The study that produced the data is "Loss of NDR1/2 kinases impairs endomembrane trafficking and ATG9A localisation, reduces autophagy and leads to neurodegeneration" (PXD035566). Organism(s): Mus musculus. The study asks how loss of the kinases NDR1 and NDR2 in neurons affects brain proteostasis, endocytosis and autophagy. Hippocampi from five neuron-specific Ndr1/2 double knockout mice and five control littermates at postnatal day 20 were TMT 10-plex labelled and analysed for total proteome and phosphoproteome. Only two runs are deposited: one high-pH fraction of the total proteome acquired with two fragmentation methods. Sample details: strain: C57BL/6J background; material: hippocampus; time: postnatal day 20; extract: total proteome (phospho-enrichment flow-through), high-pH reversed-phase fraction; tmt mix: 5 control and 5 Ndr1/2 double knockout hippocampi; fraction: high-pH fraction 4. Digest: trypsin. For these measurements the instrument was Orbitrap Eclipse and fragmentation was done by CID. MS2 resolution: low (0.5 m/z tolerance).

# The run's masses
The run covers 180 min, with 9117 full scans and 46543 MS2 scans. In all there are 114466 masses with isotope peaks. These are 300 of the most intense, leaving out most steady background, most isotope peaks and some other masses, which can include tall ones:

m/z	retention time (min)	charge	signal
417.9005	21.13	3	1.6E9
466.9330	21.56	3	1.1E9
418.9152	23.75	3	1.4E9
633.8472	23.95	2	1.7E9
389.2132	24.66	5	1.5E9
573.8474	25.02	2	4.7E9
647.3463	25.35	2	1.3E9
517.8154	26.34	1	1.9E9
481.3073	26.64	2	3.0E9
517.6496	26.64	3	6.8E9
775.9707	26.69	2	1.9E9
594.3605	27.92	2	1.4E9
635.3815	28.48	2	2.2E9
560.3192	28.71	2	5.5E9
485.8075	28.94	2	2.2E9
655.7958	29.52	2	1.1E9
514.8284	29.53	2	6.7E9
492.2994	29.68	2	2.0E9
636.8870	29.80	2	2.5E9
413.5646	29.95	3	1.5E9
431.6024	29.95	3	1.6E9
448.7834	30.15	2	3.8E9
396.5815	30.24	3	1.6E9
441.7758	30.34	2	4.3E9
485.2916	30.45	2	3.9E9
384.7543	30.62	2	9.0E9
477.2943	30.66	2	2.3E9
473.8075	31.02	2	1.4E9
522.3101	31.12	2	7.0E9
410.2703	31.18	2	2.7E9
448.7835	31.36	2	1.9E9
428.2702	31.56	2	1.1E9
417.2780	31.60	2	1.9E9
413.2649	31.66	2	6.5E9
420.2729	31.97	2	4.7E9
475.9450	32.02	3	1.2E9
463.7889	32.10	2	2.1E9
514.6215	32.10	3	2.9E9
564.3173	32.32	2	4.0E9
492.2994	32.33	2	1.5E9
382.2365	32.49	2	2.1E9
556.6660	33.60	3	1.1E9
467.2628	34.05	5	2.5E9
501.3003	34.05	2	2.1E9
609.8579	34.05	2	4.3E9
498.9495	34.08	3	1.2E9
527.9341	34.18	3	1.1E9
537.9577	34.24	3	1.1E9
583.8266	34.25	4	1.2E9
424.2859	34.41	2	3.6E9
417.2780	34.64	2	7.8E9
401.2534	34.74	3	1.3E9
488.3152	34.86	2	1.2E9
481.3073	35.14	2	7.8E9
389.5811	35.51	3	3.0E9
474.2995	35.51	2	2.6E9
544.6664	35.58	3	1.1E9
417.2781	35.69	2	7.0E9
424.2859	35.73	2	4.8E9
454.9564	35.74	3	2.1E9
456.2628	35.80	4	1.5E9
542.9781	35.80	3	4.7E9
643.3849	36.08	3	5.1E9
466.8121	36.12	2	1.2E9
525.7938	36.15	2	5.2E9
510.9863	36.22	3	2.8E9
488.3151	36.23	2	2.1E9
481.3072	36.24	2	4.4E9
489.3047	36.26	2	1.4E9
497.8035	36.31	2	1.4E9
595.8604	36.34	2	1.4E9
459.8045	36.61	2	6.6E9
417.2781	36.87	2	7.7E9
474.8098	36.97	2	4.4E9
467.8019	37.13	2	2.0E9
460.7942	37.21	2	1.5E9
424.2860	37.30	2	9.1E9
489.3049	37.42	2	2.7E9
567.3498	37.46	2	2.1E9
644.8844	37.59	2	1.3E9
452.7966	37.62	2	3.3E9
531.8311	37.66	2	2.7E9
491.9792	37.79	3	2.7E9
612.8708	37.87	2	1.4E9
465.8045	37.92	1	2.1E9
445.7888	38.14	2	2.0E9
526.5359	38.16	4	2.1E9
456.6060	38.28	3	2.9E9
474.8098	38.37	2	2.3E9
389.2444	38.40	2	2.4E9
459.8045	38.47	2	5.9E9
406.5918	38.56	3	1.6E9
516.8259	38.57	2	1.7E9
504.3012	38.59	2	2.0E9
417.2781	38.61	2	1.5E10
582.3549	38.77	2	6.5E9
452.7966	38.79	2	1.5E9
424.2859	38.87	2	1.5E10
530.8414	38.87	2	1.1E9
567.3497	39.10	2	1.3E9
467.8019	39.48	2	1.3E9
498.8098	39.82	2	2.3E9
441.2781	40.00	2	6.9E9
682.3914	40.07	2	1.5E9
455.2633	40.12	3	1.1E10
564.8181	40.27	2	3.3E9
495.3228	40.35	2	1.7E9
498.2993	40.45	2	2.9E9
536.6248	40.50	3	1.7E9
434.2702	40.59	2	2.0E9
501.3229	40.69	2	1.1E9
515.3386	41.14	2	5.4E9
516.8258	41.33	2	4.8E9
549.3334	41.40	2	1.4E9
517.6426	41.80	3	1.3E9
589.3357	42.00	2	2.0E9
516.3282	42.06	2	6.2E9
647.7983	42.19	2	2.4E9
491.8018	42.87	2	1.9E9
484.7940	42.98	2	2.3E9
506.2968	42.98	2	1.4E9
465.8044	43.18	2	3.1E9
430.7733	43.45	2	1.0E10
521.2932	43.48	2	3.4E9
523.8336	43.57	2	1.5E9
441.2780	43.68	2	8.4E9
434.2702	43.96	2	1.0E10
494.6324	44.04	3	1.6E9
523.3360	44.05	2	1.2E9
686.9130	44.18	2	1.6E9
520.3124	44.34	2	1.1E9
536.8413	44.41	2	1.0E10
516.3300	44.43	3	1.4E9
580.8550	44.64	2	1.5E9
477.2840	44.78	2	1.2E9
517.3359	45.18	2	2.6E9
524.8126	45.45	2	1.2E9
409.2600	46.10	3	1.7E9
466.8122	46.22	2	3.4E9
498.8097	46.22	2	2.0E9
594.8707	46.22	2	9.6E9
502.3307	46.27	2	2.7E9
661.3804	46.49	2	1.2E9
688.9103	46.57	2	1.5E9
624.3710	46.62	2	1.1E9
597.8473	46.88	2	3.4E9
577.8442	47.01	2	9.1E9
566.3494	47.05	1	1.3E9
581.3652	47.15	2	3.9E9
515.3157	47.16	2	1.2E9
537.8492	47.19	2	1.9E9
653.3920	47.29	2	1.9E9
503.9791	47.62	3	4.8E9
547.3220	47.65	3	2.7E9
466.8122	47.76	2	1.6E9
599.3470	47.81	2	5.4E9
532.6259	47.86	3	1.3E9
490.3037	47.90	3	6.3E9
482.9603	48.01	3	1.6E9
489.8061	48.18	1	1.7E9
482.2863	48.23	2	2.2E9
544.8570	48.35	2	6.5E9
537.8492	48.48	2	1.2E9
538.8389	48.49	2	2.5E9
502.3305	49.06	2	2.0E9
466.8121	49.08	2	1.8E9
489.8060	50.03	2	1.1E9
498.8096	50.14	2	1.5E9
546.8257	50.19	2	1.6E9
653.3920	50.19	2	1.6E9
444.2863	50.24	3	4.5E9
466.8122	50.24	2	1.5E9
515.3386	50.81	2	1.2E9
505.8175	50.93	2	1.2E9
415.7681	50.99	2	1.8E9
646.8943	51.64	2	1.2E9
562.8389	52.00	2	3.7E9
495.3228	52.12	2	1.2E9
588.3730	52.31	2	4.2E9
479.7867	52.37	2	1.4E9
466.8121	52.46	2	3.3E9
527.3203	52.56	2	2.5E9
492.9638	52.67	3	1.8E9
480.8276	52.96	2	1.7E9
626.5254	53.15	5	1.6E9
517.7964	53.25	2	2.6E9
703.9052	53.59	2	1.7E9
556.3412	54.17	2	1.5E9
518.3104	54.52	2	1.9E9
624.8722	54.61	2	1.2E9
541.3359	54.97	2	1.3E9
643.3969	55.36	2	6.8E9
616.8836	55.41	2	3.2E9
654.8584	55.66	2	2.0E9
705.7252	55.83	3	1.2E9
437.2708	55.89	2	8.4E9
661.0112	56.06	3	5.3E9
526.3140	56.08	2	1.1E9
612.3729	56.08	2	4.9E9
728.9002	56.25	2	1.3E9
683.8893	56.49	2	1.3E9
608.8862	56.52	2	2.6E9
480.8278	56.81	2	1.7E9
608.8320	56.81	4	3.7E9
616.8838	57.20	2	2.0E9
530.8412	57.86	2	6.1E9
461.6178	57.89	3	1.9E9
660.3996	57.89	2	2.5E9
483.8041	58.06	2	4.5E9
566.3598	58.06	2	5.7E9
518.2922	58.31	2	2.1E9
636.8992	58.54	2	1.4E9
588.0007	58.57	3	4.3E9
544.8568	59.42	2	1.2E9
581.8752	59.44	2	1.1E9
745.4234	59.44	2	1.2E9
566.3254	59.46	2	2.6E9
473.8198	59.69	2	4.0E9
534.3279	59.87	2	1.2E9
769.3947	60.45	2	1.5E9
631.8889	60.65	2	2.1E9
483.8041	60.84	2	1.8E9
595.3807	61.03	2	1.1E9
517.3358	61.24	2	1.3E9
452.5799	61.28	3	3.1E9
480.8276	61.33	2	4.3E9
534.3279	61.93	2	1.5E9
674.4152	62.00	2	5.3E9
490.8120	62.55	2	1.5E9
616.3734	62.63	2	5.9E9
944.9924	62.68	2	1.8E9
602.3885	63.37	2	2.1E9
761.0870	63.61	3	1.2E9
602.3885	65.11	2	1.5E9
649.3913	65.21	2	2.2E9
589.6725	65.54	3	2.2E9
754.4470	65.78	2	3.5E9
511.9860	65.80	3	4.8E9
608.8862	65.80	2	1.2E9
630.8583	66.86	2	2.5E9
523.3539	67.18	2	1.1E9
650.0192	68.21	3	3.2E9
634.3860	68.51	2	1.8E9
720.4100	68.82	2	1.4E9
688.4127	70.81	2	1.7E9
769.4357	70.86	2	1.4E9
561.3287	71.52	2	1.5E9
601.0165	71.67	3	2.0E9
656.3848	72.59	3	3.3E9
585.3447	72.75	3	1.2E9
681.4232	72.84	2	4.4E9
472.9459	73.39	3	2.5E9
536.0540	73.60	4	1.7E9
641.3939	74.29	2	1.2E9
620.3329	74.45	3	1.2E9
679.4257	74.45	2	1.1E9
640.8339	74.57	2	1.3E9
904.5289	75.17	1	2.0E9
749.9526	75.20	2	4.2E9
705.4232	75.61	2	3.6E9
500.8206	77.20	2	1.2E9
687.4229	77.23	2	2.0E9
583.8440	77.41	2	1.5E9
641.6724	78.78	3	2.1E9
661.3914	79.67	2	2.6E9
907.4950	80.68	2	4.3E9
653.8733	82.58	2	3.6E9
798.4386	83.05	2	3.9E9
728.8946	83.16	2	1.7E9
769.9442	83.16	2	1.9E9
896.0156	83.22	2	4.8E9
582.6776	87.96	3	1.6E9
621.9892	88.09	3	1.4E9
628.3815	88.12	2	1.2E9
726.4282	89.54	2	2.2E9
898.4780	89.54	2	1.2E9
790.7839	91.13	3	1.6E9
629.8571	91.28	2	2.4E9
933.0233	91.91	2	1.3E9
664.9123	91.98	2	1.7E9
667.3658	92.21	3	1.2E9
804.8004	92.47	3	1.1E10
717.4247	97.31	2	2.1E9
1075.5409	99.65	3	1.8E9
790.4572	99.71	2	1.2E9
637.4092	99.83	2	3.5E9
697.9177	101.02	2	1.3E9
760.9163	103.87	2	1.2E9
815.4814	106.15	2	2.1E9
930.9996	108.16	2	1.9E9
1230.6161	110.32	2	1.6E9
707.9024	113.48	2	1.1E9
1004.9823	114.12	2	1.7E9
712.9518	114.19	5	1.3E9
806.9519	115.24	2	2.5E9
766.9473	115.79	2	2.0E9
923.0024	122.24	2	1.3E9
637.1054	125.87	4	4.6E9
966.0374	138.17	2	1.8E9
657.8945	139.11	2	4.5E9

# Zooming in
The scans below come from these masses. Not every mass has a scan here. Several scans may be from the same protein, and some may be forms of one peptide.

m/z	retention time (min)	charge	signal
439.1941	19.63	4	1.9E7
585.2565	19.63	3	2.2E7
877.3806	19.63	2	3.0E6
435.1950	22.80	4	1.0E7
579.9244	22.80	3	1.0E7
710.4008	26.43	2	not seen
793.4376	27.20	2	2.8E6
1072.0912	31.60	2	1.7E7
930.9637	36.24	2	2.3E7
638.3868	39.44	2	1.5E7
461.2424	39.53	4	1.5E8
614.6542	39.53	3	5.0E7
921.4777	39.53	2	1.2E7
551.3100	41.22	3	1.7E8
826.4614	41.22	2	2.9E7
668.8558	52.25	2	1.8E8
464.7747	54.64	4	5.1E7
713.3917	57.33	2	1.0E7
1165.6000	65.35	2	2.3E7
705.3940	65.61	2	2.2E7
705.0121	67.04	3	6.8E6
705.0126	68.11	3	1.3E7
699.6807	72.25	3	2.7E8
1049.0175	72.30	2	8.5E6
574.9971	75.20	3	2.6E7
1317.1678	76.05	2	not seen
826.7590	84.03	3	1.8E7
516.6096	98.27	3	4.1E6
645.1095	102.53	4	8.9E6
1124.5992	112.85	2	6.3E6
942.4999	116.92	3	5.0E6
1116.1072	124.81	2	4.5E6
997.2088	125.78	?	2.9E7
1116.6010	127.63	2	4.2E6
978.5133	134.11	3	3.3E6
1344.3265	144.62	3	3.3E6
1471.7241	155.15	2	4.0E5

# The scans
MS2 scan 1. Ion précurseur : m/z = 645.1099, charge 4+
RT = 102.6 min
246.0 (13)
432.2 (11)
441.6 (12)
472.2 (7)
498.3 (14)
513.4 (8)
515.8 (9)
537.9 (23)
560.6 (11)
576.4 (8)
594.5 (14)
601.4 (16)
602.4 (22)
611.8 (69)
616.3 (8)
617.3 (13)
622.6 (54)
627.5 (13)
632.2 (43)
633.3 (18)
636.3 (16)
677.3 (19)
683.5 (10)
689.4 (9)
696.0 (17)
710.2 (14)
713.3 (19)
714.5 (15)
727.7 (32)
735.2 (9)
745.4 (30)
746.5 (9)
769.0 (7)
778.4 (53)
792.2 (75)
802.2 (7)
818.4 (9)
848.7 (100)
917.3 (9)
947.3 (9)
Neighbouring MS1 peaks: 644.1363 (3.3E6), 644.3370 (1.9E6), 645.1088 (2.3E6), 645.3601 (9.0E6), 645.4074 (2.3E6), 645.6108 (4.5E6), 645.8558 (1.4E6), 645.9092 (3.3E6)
Peptide call: [+229.1629]-LQLEIRAPTSDEIHITVGEAR
Certainty: 99%
Assigned peaks: 246.0 is y2, 432.2 is y4, 632.2 is y6, 745.4 is y7, 441.6 is y8 2+, 498.3 is y9 2+, 622.6 is y17 3+, 713.3 is b4, 727.7 is b11 2+, 792.2 is b12 2+, 848.7 is b13 2+, 917.3 is b14 2+, 611.8 is b14 3+, 735.2 is b18 3+, 778.4 is b19 3+, 802.2 is b20 3+, 633.3 is y6 13C, 746.5 is y7 13C

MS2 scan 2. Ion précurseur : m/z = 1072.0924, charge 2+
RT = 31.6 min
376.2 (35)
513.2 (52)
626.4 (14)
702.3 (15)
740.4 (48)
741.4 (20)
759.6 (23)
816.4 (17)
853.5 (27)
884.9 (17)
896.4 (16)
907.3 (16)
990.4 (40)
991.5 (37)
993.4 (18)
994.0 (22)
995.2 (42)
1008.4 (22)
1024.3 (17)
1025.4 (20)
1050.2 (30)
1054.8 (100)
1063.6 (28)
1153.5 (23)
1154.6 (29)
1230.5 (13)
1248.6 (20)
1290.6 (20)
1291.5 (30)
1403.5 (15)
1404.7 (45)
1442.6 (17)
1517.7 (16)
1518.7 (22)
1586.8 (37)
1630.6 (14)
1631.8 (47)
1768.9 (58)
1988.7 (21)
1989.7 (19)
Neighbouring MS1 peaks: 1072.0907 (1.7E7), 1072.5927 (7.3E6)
Peptide call: [+229.1629]-TVQGSGHQEHINIHK[+229.1629]
Certainty: 99%
Assigned peaks: 376.2 is y1, 513.2 is y2, 626.4 is y3, 740.4 is y4, 853.5 is y5, 990.4 is y6, 907.3 is y14 2+, 702.3 is b5, 896.4 is b7, 1024.3 is b8, 1153.5 is b9, 1290.6 is b10, 1517.7 is b12, 816.4 is b13 2+, 1230.5 is y8-NH3, 759.6 is b12 2+ or b6

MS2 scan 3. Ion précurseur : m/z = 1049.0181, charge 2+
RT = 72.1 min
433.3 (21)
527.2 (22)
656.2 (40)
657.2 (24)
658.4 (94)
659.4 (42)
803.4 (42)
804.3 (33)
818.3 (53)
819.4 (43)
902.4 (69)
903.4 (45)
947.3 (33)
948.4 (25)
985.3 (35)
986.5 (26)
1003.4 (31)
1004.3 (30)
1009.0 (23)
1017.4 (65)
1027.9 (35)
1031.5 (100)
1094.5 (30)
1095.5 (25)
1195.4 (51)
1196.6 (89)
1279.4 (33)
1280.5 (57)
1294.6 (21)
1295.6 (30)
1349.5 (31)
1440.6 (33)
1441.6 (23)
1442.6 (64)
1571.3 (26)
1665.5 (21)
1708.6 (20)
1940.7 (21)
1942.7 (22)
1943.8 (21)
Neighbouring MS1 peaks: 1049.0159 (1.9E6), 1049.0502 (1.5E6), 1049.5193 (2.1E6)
Peptide call: [+229.1629]-C[+57.0215]HEFVTFEC[+57.0215]PGAGK[+229.1629]
Certainty: 99%
Assigned peaks: 433.3 is y2, 658.4 is y5, 818.3 is y6, 947.3 is y7, 1094.5 is y8, 1195.4 is y9, 1294.6 is y10, 527.2 is b2, 656.2 is b3, 803.4 is b4, 902.4 is b5, 1003.4 is b6, 1279.4 is b8, 659.4 is y5 13C, 903.4 is b5 13C, 948.4 is y7 13C, 1095.5 is y8 13C

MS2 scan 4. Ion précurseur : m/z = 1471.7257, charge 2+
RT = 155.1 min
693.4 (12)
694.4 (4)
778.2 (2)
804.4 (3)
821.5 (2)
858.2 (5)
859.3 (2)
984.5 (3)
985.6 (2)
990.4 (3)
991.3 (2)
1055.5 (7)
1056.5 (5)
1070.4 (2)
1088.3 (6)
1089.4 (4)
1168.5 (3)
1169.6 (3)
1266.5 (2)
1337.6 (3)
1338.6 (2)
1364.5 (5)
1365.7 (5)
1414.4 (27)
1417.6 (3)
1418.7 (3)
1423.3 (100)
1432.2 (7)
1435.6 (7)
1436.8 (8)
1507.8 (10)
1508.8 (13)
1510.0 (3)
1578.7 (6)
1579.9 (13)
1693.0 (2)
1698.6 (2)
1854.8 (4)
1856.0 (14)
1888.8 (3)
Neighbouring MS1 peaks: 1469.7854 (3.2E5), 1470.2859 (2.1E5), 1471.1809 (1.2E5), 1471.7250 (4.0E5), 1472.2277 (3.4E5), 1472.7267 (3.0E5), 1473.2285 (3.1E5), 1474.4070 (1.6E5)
Peptide call: [+229.1629]-TFC[+57.0215]GT[+79.9663]PDYIAPEIIAYQPYGK[+229.1629]
Certainty: 85%
Close rivals: [+229.1629]-T[+79.9663]FC[+57.0215]GTPDYIAPEIIAYQPYGK[+229.1629] (10%)
Positional isomers that this scan does not fully resolve.
Assigned peaks, taking the likeliest candidate: 693.4 is y4, 821.5 is y5, 984.5 is y6, 1055.5 is y7, 1168.5 is y8, 1507.8 is y11, 1578.7 is y12, 1088.3 is b7, 1364.5 is b9, 1435.6 is b10, 804.4 is y5-NH3, 778.2 is b5-H3PO4, 858.2 is b5-H2O, 990.4 is b7-H3PO4, 1070.4 is b7-H2O, 1266.5 is b9-H3PO4, 1337.6 is b10-H3PO4, 1417.6 is b10-H2O, 694.4 is y4 13C, 991.3 is b7-H3PO4 13C, 1056.5 is y7 13C, 1089.4 is b7 13C, 1338.6 is b10-H3PO4 13C

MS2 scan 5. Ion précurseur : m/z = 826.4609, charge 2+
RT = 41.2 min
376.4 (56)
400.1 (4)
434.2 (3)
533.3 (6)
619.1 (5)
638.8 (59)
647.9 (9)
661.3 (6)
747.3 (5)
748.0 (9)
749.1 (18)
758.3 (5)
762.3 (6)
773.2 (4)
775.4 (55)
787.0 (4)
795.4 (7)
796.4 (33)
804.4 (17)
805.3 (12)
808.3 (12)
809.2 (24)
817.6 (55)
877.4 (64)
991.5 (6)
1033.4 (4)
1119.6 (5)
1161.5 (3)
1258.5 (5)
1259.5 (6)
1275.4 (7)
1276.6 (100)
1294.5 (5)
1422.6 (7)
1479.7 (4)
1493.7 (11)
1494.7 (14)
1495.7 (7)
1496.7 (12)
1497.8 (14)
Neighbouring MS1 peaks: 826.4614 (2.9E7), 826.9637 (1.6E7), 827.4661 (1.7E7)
Peptide call: [+229.1629]-FGVQTDRQDK[+229.1629]
Certainty: 99%
Assigned peaks: 376.4 is y1, 619.1 is y3, 775.4 is y4, 991.5 is y6, 1119.6 is y7, 1275.4 is y9, 434.2 is b2, 533.3 is b3, 661.3 is b4, 762.3 is b5, 877.4 is b6, 1033.4 is b7, 1161.5 is b8, 1276.6 is b9, 758.3 is y4-NH3, 1259.5 is b9-NH3, 817.6 is precursor-H2O 2+

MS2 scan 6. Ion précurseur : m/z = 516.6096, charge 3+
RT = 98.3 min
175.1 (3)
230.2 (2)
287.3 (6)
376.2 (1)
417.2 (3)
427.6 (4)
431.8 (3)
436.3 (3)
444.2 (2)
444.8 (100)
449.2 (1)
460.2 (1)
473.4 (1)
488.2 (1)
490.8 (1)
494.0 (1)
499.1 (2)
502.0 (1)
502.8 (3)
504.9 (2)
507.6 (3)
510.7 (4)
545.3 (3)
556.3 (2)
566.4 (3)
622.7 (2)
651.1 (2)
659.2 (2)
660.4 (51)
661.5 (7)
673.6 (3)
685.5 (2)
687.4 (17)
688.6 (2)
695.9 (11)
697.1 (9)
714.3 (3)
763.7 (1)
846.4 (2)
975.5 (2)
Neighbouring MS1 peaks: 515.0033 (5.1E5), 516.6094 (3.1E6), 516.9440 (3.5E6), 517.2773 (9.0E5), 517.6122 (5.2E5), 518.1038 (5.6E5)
Peptide call: [+229.1629]-W[+15.9949]IDWERLER
Certainty: 90%
Assigned peaks: 175.1 is y1, 417.2 is y3, 287.3 is y4 2+, 444.8 is y6 2+, 545.3 is b2, 660.4 is b3, 846.4 is b4, 975.5 is b5, 566.4 is b6 2+, 622.7 is b7 2+, 687.4 is b8 2+, 510.7 is precursor-H2O 3+, 661.5 is b3 13C

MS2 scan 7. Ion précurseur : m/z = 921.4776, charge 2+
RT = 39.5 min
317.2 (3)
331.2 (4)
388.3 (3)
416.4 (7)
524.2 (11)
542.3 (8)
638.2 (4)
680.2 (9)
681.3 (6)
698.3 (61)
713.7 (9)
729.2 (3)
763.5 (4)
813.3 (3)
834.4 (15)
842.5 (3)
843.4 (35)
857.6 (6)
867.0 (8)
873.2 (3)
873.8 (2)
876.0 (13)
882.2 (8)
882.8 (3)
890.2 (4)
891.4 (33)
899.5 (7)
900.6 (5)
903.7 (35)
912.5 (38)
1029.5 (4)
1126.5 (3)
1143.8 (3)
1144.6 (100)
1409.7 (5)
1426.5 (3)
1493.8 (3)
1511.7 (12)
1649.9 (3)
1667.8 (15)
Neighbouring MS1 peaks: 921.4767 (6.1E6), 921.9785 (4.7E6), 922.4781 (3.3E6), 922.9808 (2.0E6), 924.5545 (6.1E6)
Peptide call: [+229.1629]-SVPSLC[+57.0215]GVDHTERR
Certainty: 99%
Assigned peaks: 331.2 is y2, 698.3 is y5, 813.3 is y6, 1426.5 is y12, 713.7 is y12 2+, 763.5 is y13 2+, 317.2 is b1, 416.4 is b2, 1029.5 is b8, 1144.6 is b9, 1511.7 is b12, 1667.8 is b13, 834.4 is b13 2+, 680.2 is y5-H2O, 1409.7 is y12-NH3, 1126.5 is b9-H2O, 1493.8 is b12-H2O, 1649.9 is b13-H2O, 388.3 is a2

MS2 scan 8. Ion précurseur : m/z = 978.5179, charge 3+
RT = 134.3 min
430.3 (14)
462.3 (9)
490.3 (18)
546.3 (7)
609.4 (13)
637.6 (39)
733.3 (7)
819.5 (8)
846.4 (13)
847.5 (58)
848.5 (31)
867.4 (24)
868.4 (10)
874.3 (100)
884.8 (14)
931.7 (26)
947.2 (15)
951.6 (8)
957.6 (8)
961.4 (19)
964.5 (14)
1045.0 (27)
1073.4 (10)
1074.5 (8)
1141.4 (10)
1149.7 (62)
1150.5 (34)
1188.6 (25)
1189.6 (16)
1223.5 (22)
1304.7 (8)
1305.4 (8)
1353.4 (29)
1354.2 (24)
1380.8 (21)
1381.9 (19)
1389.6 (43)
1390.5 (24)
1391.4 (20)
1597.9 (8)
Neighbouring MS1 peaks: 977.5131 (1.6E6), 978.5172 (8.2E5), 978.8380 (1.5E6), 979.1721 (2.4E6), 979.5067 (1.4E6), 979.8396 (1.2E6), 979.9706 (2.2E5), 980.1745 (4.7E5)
Peptide call: no reliable match

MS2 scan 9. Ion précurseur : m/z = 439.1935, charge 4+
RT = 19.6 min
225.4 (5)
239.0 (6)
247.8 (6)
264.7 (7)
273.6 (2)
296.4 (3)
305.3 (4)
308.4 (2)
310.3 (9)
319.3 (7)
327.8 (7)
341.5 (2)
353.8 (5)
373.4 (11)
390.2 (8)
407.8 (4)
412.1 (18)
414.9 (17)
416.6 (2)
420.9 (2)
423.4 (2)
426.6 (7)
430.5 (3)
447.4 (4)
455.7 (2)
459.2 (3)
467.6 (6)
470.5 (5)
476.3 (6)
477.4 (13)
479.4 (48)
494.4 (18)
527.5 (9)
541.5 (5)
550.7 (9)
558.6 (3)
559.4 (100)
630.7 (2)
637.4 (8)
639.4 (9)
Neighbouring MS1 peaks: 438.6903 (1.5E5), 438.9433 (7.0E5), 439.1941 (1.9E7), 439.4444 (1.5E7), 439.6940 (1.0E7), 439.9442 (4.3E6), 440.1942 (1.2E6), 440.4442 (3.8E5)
Peptide call: [+229.1629]-C[+57.0215]SC[+57.0215]C[+57.0215]EM[+15.9949]NVHRR
Certainty: 99%
Assigned peaks: 414.9 is y6 2+, 479.4 is y7 2+, 559.4 is y8 2+, 373.4 is y8 3+, 639.4 is y9 2+, 390.2 is b1, 477.4 is b2, 637.4 is b3, 527.5 is b10 3+

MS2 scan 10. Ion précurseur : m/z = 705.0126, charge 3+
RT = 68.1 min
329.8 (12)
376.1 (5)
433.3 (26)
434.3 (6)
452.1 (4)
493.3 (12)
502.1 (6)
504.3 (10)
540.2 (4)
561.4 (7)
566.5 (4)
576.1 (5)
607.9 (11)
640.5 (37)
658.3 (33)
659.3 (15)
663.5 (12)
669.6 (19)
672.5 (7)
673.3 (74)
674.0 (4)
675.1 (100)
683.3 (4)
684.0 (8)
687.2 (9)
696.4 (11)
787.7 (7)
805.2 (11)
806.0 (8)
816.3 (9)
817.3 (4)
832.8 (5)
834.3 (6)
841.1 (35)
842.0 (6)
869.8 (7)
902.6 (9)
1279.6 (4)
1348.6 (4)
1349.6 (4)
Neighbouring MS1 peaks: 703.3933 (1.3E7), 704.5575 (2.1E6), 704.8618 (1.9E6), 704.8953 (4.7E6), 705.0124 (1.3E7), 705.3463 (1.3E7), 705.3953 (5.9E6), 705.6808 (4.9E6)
Against scan 3, this peptide measures about 15.99 Da heavier. Shared peaks include that scan's b5, b8 and y2. Shifted by that mass: scan 3's y6 to 834.3.
Peptide call: [+229.1629]-C[+57.0215]HEFVTFEC[+57.0215]P[+15.9949]GAGK[+229.1629]
Certainty: 85%
Assigned peaks: 433.3 is y2, 504.3 is y3, 561.4 is y4, 834.3 is y6, 902.6 is b5, 576.1 is b7 2+, 1279.6 is b8, 640.5 is b8 2+, 805.2 is b11 2+, 841.1 is b12 2+, 869.8 is b13 2+, 816.3 is y6-H2O, 493.3 is b6-H2O 2+, 434.3 is y2 13C, 817.3 is y6-H2O 13C

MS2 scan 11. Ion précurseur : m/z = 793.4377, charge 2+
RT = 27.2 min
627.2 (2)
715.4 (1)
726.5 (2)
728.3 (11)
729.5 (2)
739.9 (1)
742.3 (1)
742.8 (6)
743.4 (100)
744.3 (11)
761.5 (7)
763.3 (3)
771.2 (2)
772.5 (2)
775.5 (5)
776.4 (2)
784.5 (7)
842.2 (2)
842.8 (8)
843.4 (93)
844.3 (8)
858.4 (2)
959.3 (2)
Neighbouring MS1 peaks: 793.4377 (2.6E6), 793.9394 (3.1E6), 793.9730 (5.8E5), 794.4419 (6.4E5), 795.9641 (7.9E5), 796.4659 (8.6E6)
Peptide call: [+229.1629]-GPQTDDPRNK[+229.1629]
Certainty: 60%
Assigned peaks: 743.4 is y4, 858.4 is y5, 728.3 is b5, 843.4 is b6, 726.5 is y4-NH3, 784.5 is precursor-H2O 2+, 744.3 is y4 13C, 844.3 is b6 13C

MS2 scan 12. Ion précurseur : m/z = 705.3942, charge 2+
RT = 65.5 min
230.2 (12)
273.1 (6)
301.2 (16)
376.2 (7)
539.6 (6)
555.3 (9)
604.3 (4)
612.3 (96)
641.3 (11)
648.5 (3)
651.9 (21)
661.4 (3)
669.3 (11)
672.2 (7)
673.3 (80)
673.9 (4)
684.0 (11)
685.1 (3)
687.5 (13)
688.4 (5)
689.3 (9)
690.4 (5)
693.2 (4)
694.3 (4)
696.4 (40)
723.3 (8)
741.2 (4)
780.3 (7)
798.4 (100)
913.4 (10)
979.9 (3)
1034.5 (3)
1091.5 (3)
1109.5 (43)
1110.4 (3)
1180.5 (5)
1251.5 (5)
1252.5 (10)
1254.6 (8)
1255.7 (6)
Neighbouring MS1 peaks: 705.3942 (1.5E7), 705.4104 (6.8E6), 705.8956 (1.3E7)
Peptide call: [+229.1629]-APVDGW[+15.9949]YK[+229.1629]
Certainty: 90%
Assigned peaks: 376.2 is y1, 741.2 is y3, 798.4 is y4, 913.4 is y5, 1109.5 is y7, 555.3 is y7 2+, 301.2 is b1, 612.3 is b4, 669.3 is b5, 1034.5 is b7, 723.3 is y3-H2O, 780.3 is y4-H2O, 1091.5 is y7-H2O, 273.1 is a1, 641.3 is a5, 696.4 is precursor-H2O 2+, 1110.4 is y7 13C

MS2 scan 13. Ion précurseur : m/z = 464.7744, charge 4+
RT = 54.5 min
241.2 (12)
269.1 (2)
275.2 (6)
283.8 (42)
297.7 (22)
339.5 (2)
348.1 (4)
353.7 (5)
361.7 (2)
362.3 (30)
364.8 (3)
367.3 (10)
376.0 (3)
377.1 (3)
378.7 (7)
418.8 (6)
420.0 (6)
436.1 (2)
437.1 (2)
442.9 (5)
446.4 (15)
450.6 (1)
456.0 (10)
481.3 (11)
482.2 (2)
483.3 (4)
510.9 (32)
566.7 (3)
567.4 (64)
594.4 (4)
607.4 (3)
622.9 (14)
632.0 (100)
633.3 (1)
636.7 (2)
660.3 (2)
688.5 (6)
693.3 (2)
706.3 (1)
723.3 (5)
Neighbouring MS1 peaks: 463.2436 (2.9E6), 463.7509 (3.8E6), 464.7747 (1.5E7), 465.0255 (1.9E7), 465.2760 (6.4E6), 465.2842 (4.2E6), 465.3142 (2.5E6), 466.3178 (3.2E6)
Peptide call: [+229.1629]-HNIEIEYVPRK[+229.1629]
Certainty: 99%
Assigned peaks: 364.8 is y4 2+, 446.4 is y5 2+, 510.9 is y6 2+, 567.4 is y7 2+, 632.0 is y8 2+, 688.5 is y9 2+, 367.3 is b1, 481.3 is b2, 241.2 is b2 2+, 594.4 is b3, 297.7 is b3 2+, 723.3 is b4, 362.3 is b4 2+, 418.8 is b5 2+, 483.3 is b6 2+, 622.9 is y8-H2O 2+, 482.2 is b2 13C

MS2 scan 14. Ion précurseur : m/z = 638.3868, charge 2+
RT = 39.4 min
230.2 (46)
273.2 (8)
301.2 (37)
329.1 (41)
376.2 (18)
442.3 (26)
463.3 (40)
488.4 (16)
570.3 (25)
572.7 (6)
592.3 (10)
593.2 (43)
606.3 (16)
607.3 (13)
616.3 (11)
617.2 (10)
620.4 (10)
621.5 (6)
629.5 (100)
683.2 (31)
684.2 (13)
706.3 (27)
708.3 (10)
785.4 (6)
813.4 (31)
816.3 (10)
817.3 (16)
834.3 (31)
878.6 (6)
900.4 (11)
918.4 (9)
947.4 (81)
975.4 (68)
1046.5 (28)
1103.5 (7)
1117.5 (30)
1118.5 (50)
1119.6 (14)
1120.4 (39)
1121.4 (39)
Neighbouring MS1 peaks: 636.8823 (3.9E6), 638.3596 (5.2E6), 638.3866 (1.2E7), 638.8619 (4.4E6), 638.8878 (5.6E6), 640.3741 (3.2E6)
Peptide call: [+229.1629]-VIQNESK[+229.1629]
Certainty: 99%
Assigned peaks: 376.2 is y1, 463.3 is y2, 592.3 is y3, 706.3 is y4, 834.3 is y5, 947.4 is y6, 329.1 is b1, 442.3 is b2, 570.3 is b3, 813.4 is b5, 900.4 is b6, 816.3 is y5-H2O, 817.3 is y5-NH3, 301.2 is a1, 785.4 is a5, 629.5 is precursor-H2O 2+

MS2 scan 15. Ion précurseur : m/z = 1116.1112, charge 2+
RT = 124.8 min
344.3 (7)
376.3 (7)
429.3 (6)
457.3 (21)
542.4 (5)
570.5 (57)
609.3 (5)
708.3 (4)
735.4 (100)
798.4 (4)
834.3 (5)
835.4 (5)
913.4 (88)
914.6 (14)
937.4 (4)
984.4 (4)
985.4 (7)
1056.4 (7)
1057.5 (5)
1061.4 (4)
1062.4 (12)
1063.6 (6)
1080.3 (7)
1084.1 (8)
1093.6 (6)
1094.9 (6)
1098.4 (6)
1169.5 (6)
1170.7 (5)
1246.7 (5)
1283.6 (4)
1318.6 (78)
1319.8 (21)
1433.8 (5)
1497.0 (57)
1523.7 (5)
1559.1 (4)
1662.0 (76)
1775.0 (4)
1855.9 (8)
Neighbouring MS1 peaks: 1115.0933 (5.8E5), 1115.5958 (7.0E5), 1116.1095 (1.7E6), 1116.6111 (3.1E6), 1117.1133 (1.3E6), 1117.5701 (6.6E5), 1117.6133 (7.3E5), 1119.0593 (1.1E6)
Peptide call: [+229.1629]-NLIPMDPNGLSDPYVK[+229.1629]
Certainty: 99%
Assigned peaks: 376.3 is y1, 735.4 is y4, 937.4 is y6, 1318.6 is y10, 1433.8 is y11, 1662.0 is y13, 1775.0 is y14, 344.3 is b1, 457.3 is b2, 570.5 is b3, 798.4 is b5, 913.4 is b6, 1497.0 is b12, 1855.9 is b15, 429.3 is a2, 542.4 is a3, 914.6 is b6 13C, 1319.8 is y10 13C

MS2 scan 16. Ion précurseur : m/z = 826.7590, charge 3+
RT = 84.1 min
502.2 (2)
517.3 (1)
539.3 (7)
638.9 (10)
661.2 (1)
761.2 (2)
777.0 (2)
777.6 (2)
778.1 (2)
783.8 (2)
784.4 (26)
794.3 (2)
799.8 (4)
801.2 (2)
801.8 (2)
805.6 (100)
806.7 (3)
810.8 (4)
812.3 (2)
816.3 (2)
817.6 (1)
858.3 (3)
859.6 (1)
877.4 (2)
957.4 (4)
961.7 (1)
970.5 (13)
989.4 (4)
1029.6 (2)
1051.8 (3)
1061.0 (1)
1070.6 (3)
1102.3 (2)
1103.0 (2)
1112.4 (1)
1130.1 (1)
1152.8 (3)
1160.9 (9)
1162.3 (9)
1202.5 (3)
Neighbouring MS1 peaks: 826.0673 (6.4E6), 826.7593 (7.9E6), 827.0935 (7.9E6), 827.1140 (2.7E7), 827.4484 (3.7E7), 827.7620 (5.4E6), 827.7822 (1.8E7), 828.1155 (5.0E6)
Peptide call: [+229.1629]-FGVQSERQDSSAVGFDYK[+229.1629]
Certainty: 99%
Assigned peaks: 539.3 is y2, 858.3 is y5, 957.4 is y6, 1202.5 is y9, 638.9 is b9 2+, 810.8 is b13 2+, 970.5 is b16 2+, 784.4 is y4-NH3

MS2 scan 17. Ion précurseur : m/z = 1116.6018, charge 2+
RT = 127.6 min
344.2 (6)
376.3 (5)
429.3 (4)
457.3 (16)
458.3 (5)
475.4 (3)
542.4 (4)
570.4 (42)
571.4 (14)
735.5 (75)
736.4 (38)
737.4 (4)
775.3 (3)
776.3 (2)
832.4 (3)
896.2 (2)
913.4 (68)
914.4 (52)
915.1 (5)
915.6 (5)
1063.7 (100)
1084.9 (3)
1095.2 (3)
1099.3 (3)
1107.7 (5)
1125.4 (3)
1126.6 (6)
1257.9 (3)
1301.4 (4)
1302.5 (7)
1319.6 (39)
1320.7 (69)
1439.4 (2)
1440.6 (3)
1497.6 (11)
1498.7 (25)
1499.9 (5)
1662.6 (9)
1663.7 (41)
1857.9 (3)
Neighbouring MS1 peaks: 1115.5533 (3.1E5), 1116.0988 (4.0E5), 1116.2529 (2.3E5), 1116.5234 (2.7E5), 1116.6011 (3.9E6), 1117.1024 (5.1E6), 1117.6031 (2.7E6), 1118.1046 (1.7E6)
Relative to scan 15, this peptide measures about 0.98 Da heavier. Shared peaks include that scan's b1, b2, b3, b6, y1 and y4.
Peptide call: [+229.1629]-NLIPMDPN[+0.9840]GLSDPYVK[+229.1629]
Certainty: 95%
Assigned peaks: 376.3 is y1, 475.4 is y2, 735.5 is y4, 1319.6 is y10, 1662.6 is y13, 344.2 is b1, 457.3 is b2, 570.4 is b3, 913.4 is b6, 1125.4 is b8, 1497.6 is b12, 429.3 is a2, 542.4 is a3, 571.4 is b3 13C, 736.4 is y4 13C

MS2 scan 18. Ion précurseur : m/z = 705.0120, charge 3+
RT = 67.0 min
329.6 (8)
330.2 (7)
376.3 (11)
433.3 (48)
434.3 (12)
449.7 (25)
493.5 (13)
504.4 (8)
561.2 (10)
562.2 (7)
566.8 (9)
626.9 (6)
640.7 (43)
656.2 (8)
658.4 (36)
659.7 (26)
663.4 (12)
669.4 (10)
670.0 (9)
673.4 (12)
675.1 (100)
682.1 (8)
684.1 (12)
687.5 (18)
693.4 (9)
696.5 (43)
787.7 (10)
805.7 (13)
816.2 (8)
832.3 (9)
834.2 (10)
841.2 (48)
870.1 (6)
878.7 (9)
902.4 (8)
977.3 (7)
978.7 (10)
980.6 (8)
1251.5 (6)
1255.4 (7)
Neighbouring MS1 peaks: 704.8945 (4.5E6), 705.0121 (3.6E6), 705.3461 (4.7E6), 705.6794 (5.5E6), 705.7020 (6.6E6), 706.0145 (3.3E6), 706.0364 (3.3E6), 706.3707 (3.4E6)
Peptide call: [+229.1629]-C[+57.0215]HEFVTFEC[+57.0215]P[+15.9949]GAGK[+229.1629]
Certainty: 30%
Assigned peaks: 376.3 is y1, 433.3 is y2, 504.4 is y3, 561.2 is y4, 834.2 is y6, 902.4 is b5, 640.7 is b8 2+, 805.7 is b11 2+, 841.2 is b12 2+, 566.8 is b7-H2O 2+, 434.3 is y2 13C

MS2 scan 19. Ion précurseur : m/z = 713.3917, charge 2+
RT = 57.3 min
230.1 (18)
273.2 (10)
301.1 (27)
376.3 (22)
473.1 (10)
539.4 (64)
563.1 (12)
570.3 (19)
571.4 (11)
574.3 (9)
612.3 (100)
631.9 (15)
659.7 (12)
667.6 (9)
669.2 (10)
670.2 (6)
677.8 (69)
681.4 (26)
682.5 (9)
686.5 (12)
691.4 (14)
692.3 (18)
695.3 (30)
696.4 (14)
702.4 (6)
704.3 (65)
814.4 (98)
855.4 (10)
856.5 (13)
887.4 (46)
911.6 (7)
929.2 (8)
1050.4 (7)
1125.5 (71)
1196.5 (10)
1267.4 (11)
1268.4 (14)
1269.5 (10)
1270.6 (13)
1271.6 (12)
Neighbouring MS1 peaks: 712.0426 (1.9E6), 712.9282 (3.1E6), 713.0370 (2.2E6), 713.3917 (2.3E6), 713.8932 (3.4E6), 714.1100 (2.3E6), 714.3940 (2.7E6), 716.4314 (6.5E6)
Relative to scan 12, this peptide measures about 16.00 Da heavier. Shared peaks include that scan's b1, b4 and y1. Moved by the same mass: that scan's b7 to 1050.4, y4 to 814.4, y7 to 1125.5.
Peptide call: [+229.1629]-APVDGW[+31.9898]YK[+229.1629]
Certainty: 90%
Assigned peaks: 376.3 is y1, 539.4 is y2, 814.4 is y4, 1125.5 is y7, 301.1 is b1, 612.3 is b4, 887.4 is b6, 1050.4 is b7, 911.6 is y5-H2O, 273.2 is a1, 704.3 is precursor-H2O 2+

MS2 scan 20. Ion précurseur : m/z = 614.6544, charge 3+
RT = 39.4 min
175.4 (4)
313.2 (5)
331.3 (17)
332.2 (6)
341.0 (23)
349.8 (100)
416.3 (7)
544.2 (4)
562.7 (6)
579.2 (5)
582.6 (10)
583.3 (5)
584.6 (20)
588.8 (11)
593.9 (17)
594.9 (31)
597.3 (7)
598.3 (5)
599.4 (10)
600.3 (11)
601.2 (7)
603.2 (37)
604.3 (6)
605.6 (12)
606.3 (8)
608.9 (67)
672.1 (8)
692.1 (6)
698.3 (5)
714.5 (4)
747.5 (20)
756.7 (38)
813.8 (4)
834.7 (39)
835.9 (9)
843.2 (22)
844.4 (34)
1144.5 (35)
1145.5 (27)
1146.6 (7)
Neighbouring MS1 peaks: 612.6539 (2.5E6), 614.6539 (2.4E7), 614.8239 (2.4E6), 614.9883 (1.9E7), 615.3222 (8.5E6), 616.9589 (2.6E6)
Same neutral mass as scan 7, at another charge and at about the same time. Recurring here: that scan's b2, b9, b13 2+, y2 and y5.
Peptide call: [+229.1629]-SVPSLC[+57.0215]GVDHTERR
Certainty: 99%
Assigned peaks: 331.3 is y2, 698.3 is y5, 349.8 is y5 2+, 416.3 is b2, 600.3 is b4, 1144.5 is b9, 692.1 is b11 2+, 756.7 is b12 2+, 834.7 is b13 2+, 313.2 is y2-H2O, 544.2 is y4-NH3, 747.5 is b12-H2O 2+, 608.9 is precursor-H2O 3+, 1145.5 is b9 13C

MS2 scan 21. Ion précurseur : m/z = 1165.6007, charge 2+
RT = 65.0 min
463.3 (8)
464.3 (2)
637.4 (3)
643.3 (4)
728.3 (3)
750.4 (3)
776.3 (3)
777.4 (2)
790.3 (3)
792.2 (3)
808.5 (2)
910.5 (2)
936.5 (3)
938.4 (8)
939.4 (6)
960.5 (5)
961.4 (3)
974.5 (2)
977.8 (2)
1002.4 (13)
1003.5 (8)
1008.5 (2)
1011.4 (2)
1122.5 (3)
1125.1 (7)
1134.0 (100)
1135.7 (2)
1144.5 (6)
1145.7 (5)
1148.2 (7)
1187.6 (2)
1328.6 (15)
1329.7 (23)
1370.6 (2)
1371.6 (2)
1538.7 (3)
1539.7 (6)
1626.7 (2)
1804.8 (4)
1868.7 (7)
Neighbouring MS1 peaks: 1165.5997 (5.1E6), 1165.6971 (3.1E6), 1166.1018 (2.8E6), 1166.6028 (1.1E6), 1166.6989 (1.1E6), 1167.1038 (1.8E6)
Peptide call: [+229.1629]-M[+15.9949]GPSSSPIPSPSPSPTDSK[+229.1629]
Certainty: 90%
Assigned peaks: 463.3 is y2, 776.3 is y5, 960.5 is y7, 1144.5 is y9, 1328.6 is y11, 1538.7 is y13, 792.2 is b6, 1002.4 is b8, 1370.6 is b12, 974.5 is a8, 464.3 is y2 13C, 777.4 is y5 13C, 961.4 is y7 13C, 1003.5 is b8 13C, 1145.7 is y9 13C

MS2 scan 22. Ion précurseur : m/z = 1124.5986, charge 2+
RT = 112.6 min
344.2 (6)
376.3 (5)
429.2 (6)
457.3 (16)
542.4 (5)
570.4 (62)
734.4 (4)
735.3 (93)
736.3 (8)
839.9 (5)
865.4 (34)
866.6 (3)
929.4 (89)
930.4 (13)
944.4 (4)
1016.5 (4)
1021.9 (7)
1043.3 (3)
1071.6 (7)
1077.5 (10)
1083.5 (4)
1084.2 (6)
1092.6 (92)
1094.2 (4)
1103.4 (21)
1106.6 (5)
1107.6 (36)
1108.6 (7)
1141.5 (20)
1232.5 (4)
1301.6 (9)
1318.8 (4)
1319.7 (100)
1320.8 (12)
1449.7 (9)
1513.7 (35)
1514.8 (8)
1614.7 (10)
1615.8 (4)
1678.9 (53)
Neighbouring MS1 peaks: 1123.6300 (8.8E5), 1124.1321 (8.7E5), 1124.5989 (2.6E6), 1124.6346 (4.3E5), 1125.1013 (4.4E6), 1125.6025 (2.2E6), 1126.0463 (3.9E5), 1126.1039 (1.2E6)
Compared with scan 17, this peptide measures about 15.99 Da heavier. Shared peaks include that scan's b1, b2, b3, y1, y4 and y10. Shifted by that mass: scan 17's b6 to 929.4, b8 to 1141.5, b12 to 1513.7, y13 to 1678.9.
Peptide call: [+229.1629]-NLIPM[+15.9949]DPN[+0.9840]GLSDPYVK[+229.1629]
Certainty: 75%
Close rivals: [+229.1629]-NLIP[+15.9949]MDPN[+0.9840]GLSDPYVK[+229.1629] (10%)
Positional isomers that this scan does not fully resolve.
Assigned peaks, taking the likeliest candidate: 376.3 is y1, 735.3 is y4, 1107.6 is y8, 1319.7 is y10, 1678.9 is y13, 839.9 is y13 2+, 344.2 is b1, 457.3 is b2, 570.4 is b3, 929.4 is b6, 1141.5 is b8, 1513.7 is b12, 1301.6 is y10-H2O, 429.2 is a2, 542.4 is a3, 736.3 is y4 13C, 930.4 is b6 13C, 1108.6 is y8 13C, 1320.8 is y10 13C, 1514.8 is b12 13C

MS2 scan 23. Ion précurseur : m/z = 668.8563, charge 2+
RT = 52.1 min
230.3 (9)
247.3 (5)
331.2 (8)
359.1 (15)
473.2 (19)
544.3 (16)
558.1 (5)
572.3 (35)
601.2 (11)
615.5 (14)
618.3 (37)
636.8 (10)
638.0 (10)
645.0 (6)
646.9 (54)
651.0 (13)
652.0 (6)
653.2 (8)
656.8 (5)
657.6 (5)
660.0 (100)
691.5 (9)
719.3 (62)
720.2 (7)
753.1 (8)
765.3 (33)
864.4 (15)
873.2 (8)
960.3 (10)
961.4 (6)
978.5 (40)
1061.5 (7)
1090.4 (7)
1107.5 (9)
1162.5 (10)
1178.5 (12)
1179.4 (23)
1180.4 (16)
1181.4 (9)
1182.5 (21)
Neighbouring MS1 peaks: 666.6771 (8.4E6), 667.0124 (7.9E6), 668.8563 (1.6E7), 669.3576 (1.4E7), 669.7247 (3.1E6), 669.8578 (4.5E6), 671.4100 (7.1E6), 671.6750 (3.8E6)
Peptide call: [+229.1629]-ENVFPGSTTR
Certainty: 99%
Assigned peaks: 618.3 is y6, 765.3 is y7, 864.4 is y8, 978.5 is y9, 359.1 is b1, 473.2 is b2, 572.3 is b3, 719.3 is b4, 960.3 is b7, 1061.5 is b8, 1162.5 is b9, 601.2 is y6-NH3, 331.2 is a1, 544.3 is a3, 691.5 is a4, 660.0 is precursor-H2O 2+, 720.2 is b4 13C

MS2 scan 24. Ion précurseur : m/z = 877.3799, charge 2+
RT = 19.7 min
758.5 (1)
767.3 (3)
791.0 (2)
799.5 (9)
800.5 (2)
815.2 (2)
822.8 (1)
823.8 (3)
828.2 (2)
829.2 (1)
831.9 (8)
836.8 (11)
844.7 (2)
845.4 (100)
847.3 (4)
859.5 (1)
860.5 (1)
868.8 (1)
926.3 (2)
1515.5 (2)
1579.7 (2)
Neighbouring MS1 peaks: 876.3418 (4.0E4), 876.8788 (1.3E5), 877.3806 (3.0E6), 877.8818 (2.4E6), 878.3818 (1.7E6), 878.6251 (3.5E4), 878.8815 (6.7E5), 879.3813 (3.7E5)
Peptide call: [+229.1629]-C[+57.0215]SC[+57.0215]C[+57.0215]EM[+15.9949]NVHRR
Certainty: 60%
Assigned peaks: 926.3 is b5, 1579.7 is b10

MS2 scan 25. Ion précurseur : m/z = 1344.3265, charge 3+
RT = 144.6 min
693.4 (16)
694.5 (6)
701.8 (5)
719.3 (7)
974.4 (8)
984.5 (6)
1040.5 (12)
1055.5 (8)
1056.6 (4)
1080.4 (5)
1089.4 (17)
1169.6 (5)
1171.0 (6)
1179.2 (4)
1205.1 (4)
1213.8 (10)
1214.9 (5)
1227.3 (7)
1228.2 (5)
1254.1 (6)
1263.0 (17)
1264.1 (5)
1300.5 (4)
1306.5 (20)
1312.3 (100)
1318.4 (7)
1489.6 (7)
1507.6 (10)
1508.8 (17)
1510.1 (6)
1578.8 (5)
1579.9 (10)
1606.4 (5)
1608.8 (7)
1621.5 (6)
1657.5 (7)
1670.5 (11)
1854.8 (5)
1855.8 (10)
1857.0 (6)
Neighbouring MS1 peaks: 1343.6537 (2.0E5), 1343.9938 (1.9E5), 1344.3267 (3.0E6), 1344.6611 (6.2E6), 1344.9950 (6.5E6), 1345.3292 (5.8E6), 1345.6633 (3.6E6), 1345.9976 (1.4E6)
Peptide call: [+229.1629]-ENVFPGSTTRTFC[+57.0215]GT[+79.9663]PDYIAPEIIAYQPYGK[+229.1629]
Certainty: 45%
Close rivals: [+229.1629]-ENVFPGS[+79.9663]TTRTFC[+57.0215]GTPDYIAPEIIAYQPYGK[+229.1629] (15%); [+229.1629]-ENVFPGSTTRT[+79.9663]FC[+57.0215]GTPDYIAPEIIAYQPYGK[+229.1629] (10%); [+229.1629]-ENVFPGST[+79.9663]TRTFC[+57.0215]GTPDYIAPEIIAYQPYGK[+229.1629] (10%)
Positional isomers that this scan does not fully resolve.
Assigned peaks, taking the likeliest candidate: 693.4 is y4, 984.5 is y6, 1055.5 is y7, 1507.6 is y11, 1578.8 is y12, 1306.5 is y20 2+, 1579.9 is y25 2+, 719.3 is b4, 1089.4 is b17 2+, 1171.0 is b18 2+, 1263.0 is b20 2+, 1040.5 is b17-H3PO4 2+, 1213.8 is b20-H3PO4 2+, 974.4 is b15-NH3 2+ or b15-H2O 2+, 694.5 is y4 13C, 1056.6 is y7 13C

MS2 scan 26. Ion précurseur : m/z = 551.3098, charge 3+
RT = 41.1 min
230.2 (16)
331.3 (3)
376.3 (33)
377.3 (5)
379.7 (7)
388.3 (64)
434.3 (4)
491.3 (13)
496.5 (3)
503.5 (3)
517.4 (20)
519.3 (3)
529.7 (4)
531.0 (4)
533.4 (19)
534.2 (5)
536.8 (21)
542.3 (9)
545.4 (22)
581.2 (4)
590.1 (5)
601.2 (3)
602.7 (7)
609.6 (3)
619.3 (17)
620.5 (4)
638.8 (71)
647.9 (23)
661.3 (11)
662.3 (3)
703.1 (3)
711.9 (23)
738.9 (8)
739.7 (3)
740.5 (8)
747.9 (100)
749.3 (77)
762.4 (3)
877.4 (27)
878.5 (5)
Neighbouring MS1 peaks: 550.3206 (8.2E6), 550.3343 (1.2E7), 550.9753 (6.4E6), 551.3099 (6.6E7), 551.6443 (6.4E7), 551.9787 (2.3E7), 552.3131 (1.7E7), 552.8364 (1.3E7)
Same neutral mass as scan 5, in a different charge state and at about the same time. Shared peaks include that scan's b2, b3, b4, b5, b6, y1 and y3.
Peptide call: [+229.1629]-FGVQTDRQDK[+229.1629]
Certainty: 99%
Assigned peaks: 376.3 is y1, 491.3 is y2, 619.3 is y3, 388.3 is y4 2+, 496.5 is y6 2+, 434.3 is b2, 533.4 is b3, 661.3 is b4, 762.4 is b5, 877.4 is b6, 517.4 is b7 2+, 581.2 is b8 2+, 638.8 is b9 2+ or y9 2+, 545.4 is precursor-H2O 3+, 534.2 is b3 13C, 620.5 is y3 13C, 662.3 is b4 13C, 878.5 is b6 13C

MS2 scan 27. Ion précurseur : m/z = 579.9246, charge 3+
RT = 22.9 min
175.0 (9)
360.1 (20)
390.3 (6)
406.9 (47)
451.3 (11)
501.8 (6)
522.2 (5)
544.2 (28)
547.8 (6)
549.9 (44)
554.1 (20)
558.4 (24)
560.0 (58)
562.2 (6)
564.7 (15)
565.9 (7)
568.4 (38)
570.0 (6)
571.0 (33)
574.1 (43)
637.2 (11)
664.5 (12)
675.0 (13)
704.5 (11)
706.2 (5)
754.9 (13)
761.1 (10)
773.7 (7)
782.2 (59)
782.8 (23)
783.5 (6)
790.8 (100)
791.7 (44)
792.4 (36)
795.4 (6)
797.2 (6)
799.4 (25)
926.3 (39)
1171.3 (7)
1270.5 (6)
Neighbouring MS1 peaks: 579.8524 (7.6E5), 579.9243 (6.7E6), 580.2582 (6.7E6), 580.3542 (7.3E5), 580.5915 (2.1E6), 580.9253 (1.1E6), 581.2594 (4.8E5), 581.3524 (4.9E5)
Relative to scan 9, the neutral mass is about 15.99 Da lighter. The peaks in common include that scan's b1 and b3. Shifted by that mass, divided by the ion's charge: scan 9's b10 3+ to 522.2, y6 2+ to 406.9.
Peptide call: [+229.1629]-C[+57.0215]SC[+57.0215]C[+57.0215]EMNVHRR
Certainty: 99%
Assigned peaks: 175.0 is y1, 406.9 is y6 2+, 675.0 is y10 2+, 390.3 is b1, 637.2 is b3, 797.2 is b4, 926.3 is b5, 1171.3 is b7, 1270.5 is b8, 704.5 is b9 2+, 782.2 is b10 2+, 522.2 is b10 3+, 451.3 is y3-NH3, 795.4 is y6-NH3, 574.1 is precursor-H2O 3+

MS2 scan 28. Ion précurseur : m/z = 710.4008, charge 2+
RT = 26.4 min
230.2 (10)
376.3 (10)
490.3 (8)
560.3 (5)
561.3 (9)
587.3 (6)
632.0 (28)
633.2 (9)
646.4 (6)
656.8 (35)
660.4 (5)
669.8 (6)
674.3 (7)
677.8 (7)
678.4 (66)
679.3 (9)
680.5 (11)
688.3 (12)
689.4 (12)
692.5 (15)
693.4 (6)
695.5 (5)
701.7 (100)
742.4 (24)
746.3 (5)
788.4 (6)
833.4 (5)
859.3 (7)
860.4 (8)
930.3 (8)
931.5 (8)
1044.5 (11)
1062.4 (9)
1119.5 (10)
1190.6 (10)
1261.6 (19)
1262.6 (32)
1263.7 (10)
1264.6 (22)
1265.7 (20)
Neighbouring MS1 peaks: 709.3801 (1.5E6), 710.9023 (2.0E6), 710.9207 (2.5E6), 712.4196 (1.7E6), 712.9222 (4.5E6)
Peptide call: [+229.1629]-ASTANNAANK[+229.1629]
Certainty: 99%
Assigned peaks: 376.3 is y1, 490.3 is y2, 561.3 is y3, 746.3 is y5, 860.4 is y6, 931.5 is y7, 1119.5 is y9, 560.3 is b4, 674.3 is b5, 788.4 is b6, 859.3 is b7, 930.3 is b8, 1044.5 is b9, 646.4 is a5, 701.7 is precursor-H2O 2+

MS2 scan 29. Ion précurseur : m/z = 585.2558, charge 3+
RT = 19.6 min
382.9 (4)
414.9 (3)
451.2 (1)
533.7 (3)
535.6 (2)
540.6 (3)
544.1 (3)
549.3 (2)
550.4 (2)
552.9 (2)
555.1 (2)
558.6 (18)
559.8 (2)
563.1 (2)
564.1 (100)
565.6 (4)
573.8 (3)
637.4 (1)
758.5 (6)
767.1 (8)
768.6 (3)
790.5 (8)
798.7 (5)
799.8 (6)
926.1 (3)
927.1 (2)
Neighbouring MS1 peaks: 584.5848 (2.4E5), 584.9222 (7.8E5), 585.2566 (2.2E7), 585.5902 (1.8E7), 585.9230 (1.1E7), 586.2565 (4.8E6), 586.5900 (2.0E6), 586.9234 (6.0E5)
Peptide call: [+229.1629]-C[+57.0215]SC[+57.0215]C[+57.0215]EM[+15.9949]NVHRR
Certainty: 90%
Assigned peaks: 414.9 is y6 2+, 790.5 is b10 2+

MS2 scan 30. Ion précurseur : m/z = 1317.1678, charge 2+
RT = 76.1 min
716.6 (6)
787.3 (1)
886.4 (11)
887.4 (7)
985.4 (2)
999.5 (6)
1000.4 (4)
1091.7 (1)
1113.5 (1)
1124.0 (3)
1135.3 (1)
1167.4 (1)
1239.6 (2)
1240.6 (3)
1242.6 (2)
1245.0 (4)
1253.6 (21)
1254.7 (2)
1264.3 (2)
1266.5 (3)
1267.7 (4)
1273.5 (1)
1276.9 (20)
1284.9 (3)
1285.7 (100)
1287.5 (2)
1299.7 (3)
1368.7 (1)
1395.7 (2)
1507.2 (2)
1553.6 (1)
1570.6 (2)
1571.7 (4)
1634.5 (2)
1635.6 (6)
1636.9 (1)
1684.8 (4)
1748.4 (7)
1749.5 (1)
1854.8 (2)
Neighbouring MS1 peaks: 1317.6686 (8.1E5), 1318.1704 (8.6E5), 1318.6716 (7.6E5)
Peptide call: [+229.1629]-ASPGTQDLPGIQTGM[+15.9949]M[+15.9949]APENK[+229.1629]
Certainty: 90%
Assigned peaks: 716.6 is y4, 1239.6 is y9, 886.4 is b7, 999.5 is b8, 1266.5 is b11, 887.4 is b7 13C, 1000.4 is b8 13C

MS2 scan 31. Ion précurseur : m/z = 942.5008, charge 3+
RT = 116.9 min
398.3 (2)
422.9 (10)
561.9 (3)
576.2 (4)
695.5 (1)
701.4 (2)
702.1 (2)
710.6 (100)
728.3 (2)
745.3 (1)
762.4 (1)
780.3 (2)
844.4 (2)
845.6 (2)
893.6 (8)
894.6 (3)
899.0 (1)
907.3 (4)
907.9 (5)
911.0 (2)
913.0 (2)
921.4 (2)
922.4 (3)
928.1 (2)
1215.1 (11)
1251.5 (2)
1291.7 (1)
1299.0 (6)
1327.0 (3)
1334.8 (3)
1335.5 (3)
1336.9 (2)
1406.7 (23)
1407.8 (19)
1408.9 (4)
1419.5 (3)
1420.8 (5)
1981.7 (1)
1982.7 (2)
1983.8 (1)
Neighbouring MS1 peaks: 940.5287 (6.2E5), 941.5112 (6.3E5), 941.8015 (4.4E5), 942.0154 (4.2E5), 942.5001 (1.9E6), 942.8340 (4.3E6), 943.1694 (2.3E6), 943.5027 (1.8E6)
Peptide call: no reliable match

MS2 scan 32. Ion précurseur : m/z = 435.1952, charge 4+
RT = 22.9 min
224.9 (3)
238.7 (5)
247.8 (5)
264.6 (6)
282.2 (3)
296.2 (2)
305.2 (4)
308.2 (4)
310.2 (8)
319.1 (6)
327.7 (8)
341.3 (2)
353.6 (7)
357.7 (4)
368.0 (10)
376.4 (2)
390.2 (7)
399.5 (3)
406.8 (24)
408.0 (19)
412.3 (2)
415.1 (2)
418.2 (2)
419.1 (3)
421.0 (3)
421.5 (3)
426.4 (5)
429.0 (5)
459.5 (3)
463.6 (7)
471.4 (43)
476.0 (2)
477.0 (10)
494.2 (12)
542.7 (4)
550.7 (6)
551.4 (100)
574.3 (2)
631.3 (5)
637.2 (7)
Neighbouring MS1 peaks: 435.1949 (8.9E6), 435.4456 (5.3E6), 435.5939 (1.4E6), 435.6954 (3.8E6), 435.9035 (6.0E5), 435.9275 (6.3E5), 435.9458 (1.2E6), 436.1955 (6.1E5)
Same neutral mass as scan 27, at another charge and at about the same time. Recurring here: scan 27's b1, b3 and y6 2+.
Peptide call: [+229.1629]-C[+57.0215]SC[+57.0215]C[+57.0215]EMNVHRR
Certainty: 99%
Assigned peaks: 406.8 is y6 2+, 471.4 is y7 2+, 551.4 is y8 2+, 368.0 is y8 3+, 390.2 is b1, 477.0 is b2, 637.2 is b3

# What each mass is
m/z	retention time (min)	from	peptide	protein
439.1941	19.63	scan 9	[+229.1629]-C[+57.0215]SC[+57.0215]C[+57.0215]EM[+15.9949]NVHRR	Prkcg
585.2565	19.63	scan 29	[+229.1629]-C[+57.0215]SC[+57.0215]C[+57.0215]EM[+15.9949]NVHRR	Prkcg
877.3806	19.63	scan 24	[+229.1629]-C[+57.0215]SC[+57.0215]C[+57.0215]EM[+15.9949]NVHRR (uncertain)	Prkcg, if the peptide is right
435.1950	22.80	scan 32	[+229.1629]-C[+57.0215]SC[+57.0215]C[+57.0215]EMNVHRR	Prkcg
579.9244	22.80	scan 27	[+229.1629]-C[+57.0215]SC[+57.0215]C[+57.0215]EMNVHRR	Prkcg
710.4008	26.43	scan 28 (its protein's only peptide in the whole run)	[+229.1629]-ASTANNAANK[+229.1629]	Tro (rests on one peptide)
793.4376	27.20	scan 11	[+229.1629]-GPQTDDPRNK[+229.1629] (uncertain)	Prkcg, if the peptide is right
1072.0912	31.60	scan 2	[+229.1629]-TVQGSGHQEHINIHK[+229.1629]	Cttn
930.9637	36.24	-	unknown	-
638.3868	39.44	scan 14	[+229.1629]-VIQNESK[+229.1629]	Cep170
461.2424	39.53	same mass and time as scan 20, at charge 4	[+229.1629]-SVPSLC[+57.0215]GVDHTERR	Prkcg
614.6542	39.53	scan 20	[+229.1629]-SVPSLC[+57.0215]GVDHTERR	Prkcg
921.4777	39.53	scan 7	[+229.1629]-SVPSLC[+57.0215]GVDHTERR	Prkcg
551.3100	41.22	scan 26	[+229.1629]-FGVQTDRQDK[+229.1629]	Cttn
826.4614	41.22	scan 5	[+229.1629]-FGVQTDRQDK[+229.1629]	Cttn
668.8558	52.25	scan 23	[+229.1629]-ENVFPGSTTR	Prkcg
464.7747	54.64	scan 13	[+229.1629]-HNIEIEYVPRK[+229.1629]	Lingo1
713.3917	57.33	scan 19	[+229.1629]-APVDGW[+31.9898]YK[+229.1629]	Prkcg
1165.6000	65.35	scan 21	[+229.1629]-M[+15.9949]GPSSSPIPSPSPSPTDSK[+229.1629]	Prkcg
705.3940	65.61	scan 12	[+229.1629]-APVDGW[+15.9949]YK[+229.1629]	Prkcg
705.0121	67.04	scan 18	[+229.1629]-C[+57.0215]HEFVTFEC[+57.0215]P[+15.9949]GAGK[+229.1629] (only a guess)	Prkcg, if the peptide is right
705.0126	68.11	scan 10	[+229.1629]-C[+57.0215]HEFVTFEC[+57.0215]P[+15.9949]GAGK[+229.1629]	Prkcg
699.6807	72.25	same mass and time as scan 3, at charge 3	[+229.1629]-C[+57.0215]HEFVTFEC[+57.0215]PGAGK[+229.1629]	Prkcg
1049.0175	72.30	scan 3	[+229.1629]-C[+57.0215]HEFVTFEC[+57.0215]PGAGK[+229.1629]	Prkcg
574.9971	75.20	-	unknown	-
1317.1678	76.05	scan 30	[+229.1629]-ASPGTQDLPGIQTGM[+15.9949]M[+15.9949]APENK[+229.1629]	Cep170
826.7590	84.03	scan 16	[+229.1629]-FGVQSERQDSSAVGFDYK[+229.1629]	Cttn
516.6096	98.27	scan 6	[+229.1629]-W[+15.9949]IDWERLER	Prkcg
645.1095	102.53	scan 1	[+229.1629]-LQLEIRAPTSDEIHITVGEAR	Prkcg
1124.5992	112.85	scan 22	[+229.1629]-NLIPM[+15.9949]DPN[+0.9840]GLSDPYVK[+229.1629] (site uncertain)	Prkcg (or a close relative)
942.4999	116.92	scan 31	unknown	-
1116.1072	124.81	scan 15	[+229.1629]-NLIPMDPNGLSDPYVK[+229.1629]	Prkcg (or a close relative)
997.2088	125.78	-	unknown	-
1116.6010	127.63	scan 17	[+229.1629]-NLIPMDPN[+0.9840]GLSDPYVK[+229.1629]	Prkcg (or a close relative)
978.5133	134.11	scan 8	unknown	-
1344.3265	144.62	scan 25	[+229.1629]-ENVFPGSTTRTFC[+57.0215]GT[+79.9663]PDYIAPEIIAYQPYGK[+229.1629] (only a guess)	Prkcg, if the peptide is right
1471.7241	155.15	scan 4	[+229.1629]-TFC[+57.0215]GT[+79.9663]PDYIAPEIIAYQPYGK[+229.1629] (site uncertain)	Prkcg (or a close relative)

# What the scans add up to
- Scans 1, 3, 4, 6, 7, 9, 10, 12, 15, 17, 19, 20, 21, 22, 23, 27, 29 and 32: 10 peptides of Protein kinase C gamma type (Prkcg, P63318). These scans cover residues 77-90, 131-141, 145-158, 161-197, 269-276, 317-335, 504-534 and 616-624 of its 697 residues. 2 of the peptides could also come from a close relative. Scans 11, 18, 24 and 25 may belong here too.
- Scans 2, 5, 16 and 26: 3 peptides of Src substrate cortactin (Cttn, Q60598). These scans cover residues 43-57, 236-245 and 273-290 of its 546 residues.
- Scans 14 and 30: 2 peptides of Centrosomal protein of 170 kDa (Cep170, Q6A065). These scans cover residues 311-331 and 794-800 of its 1588 residues.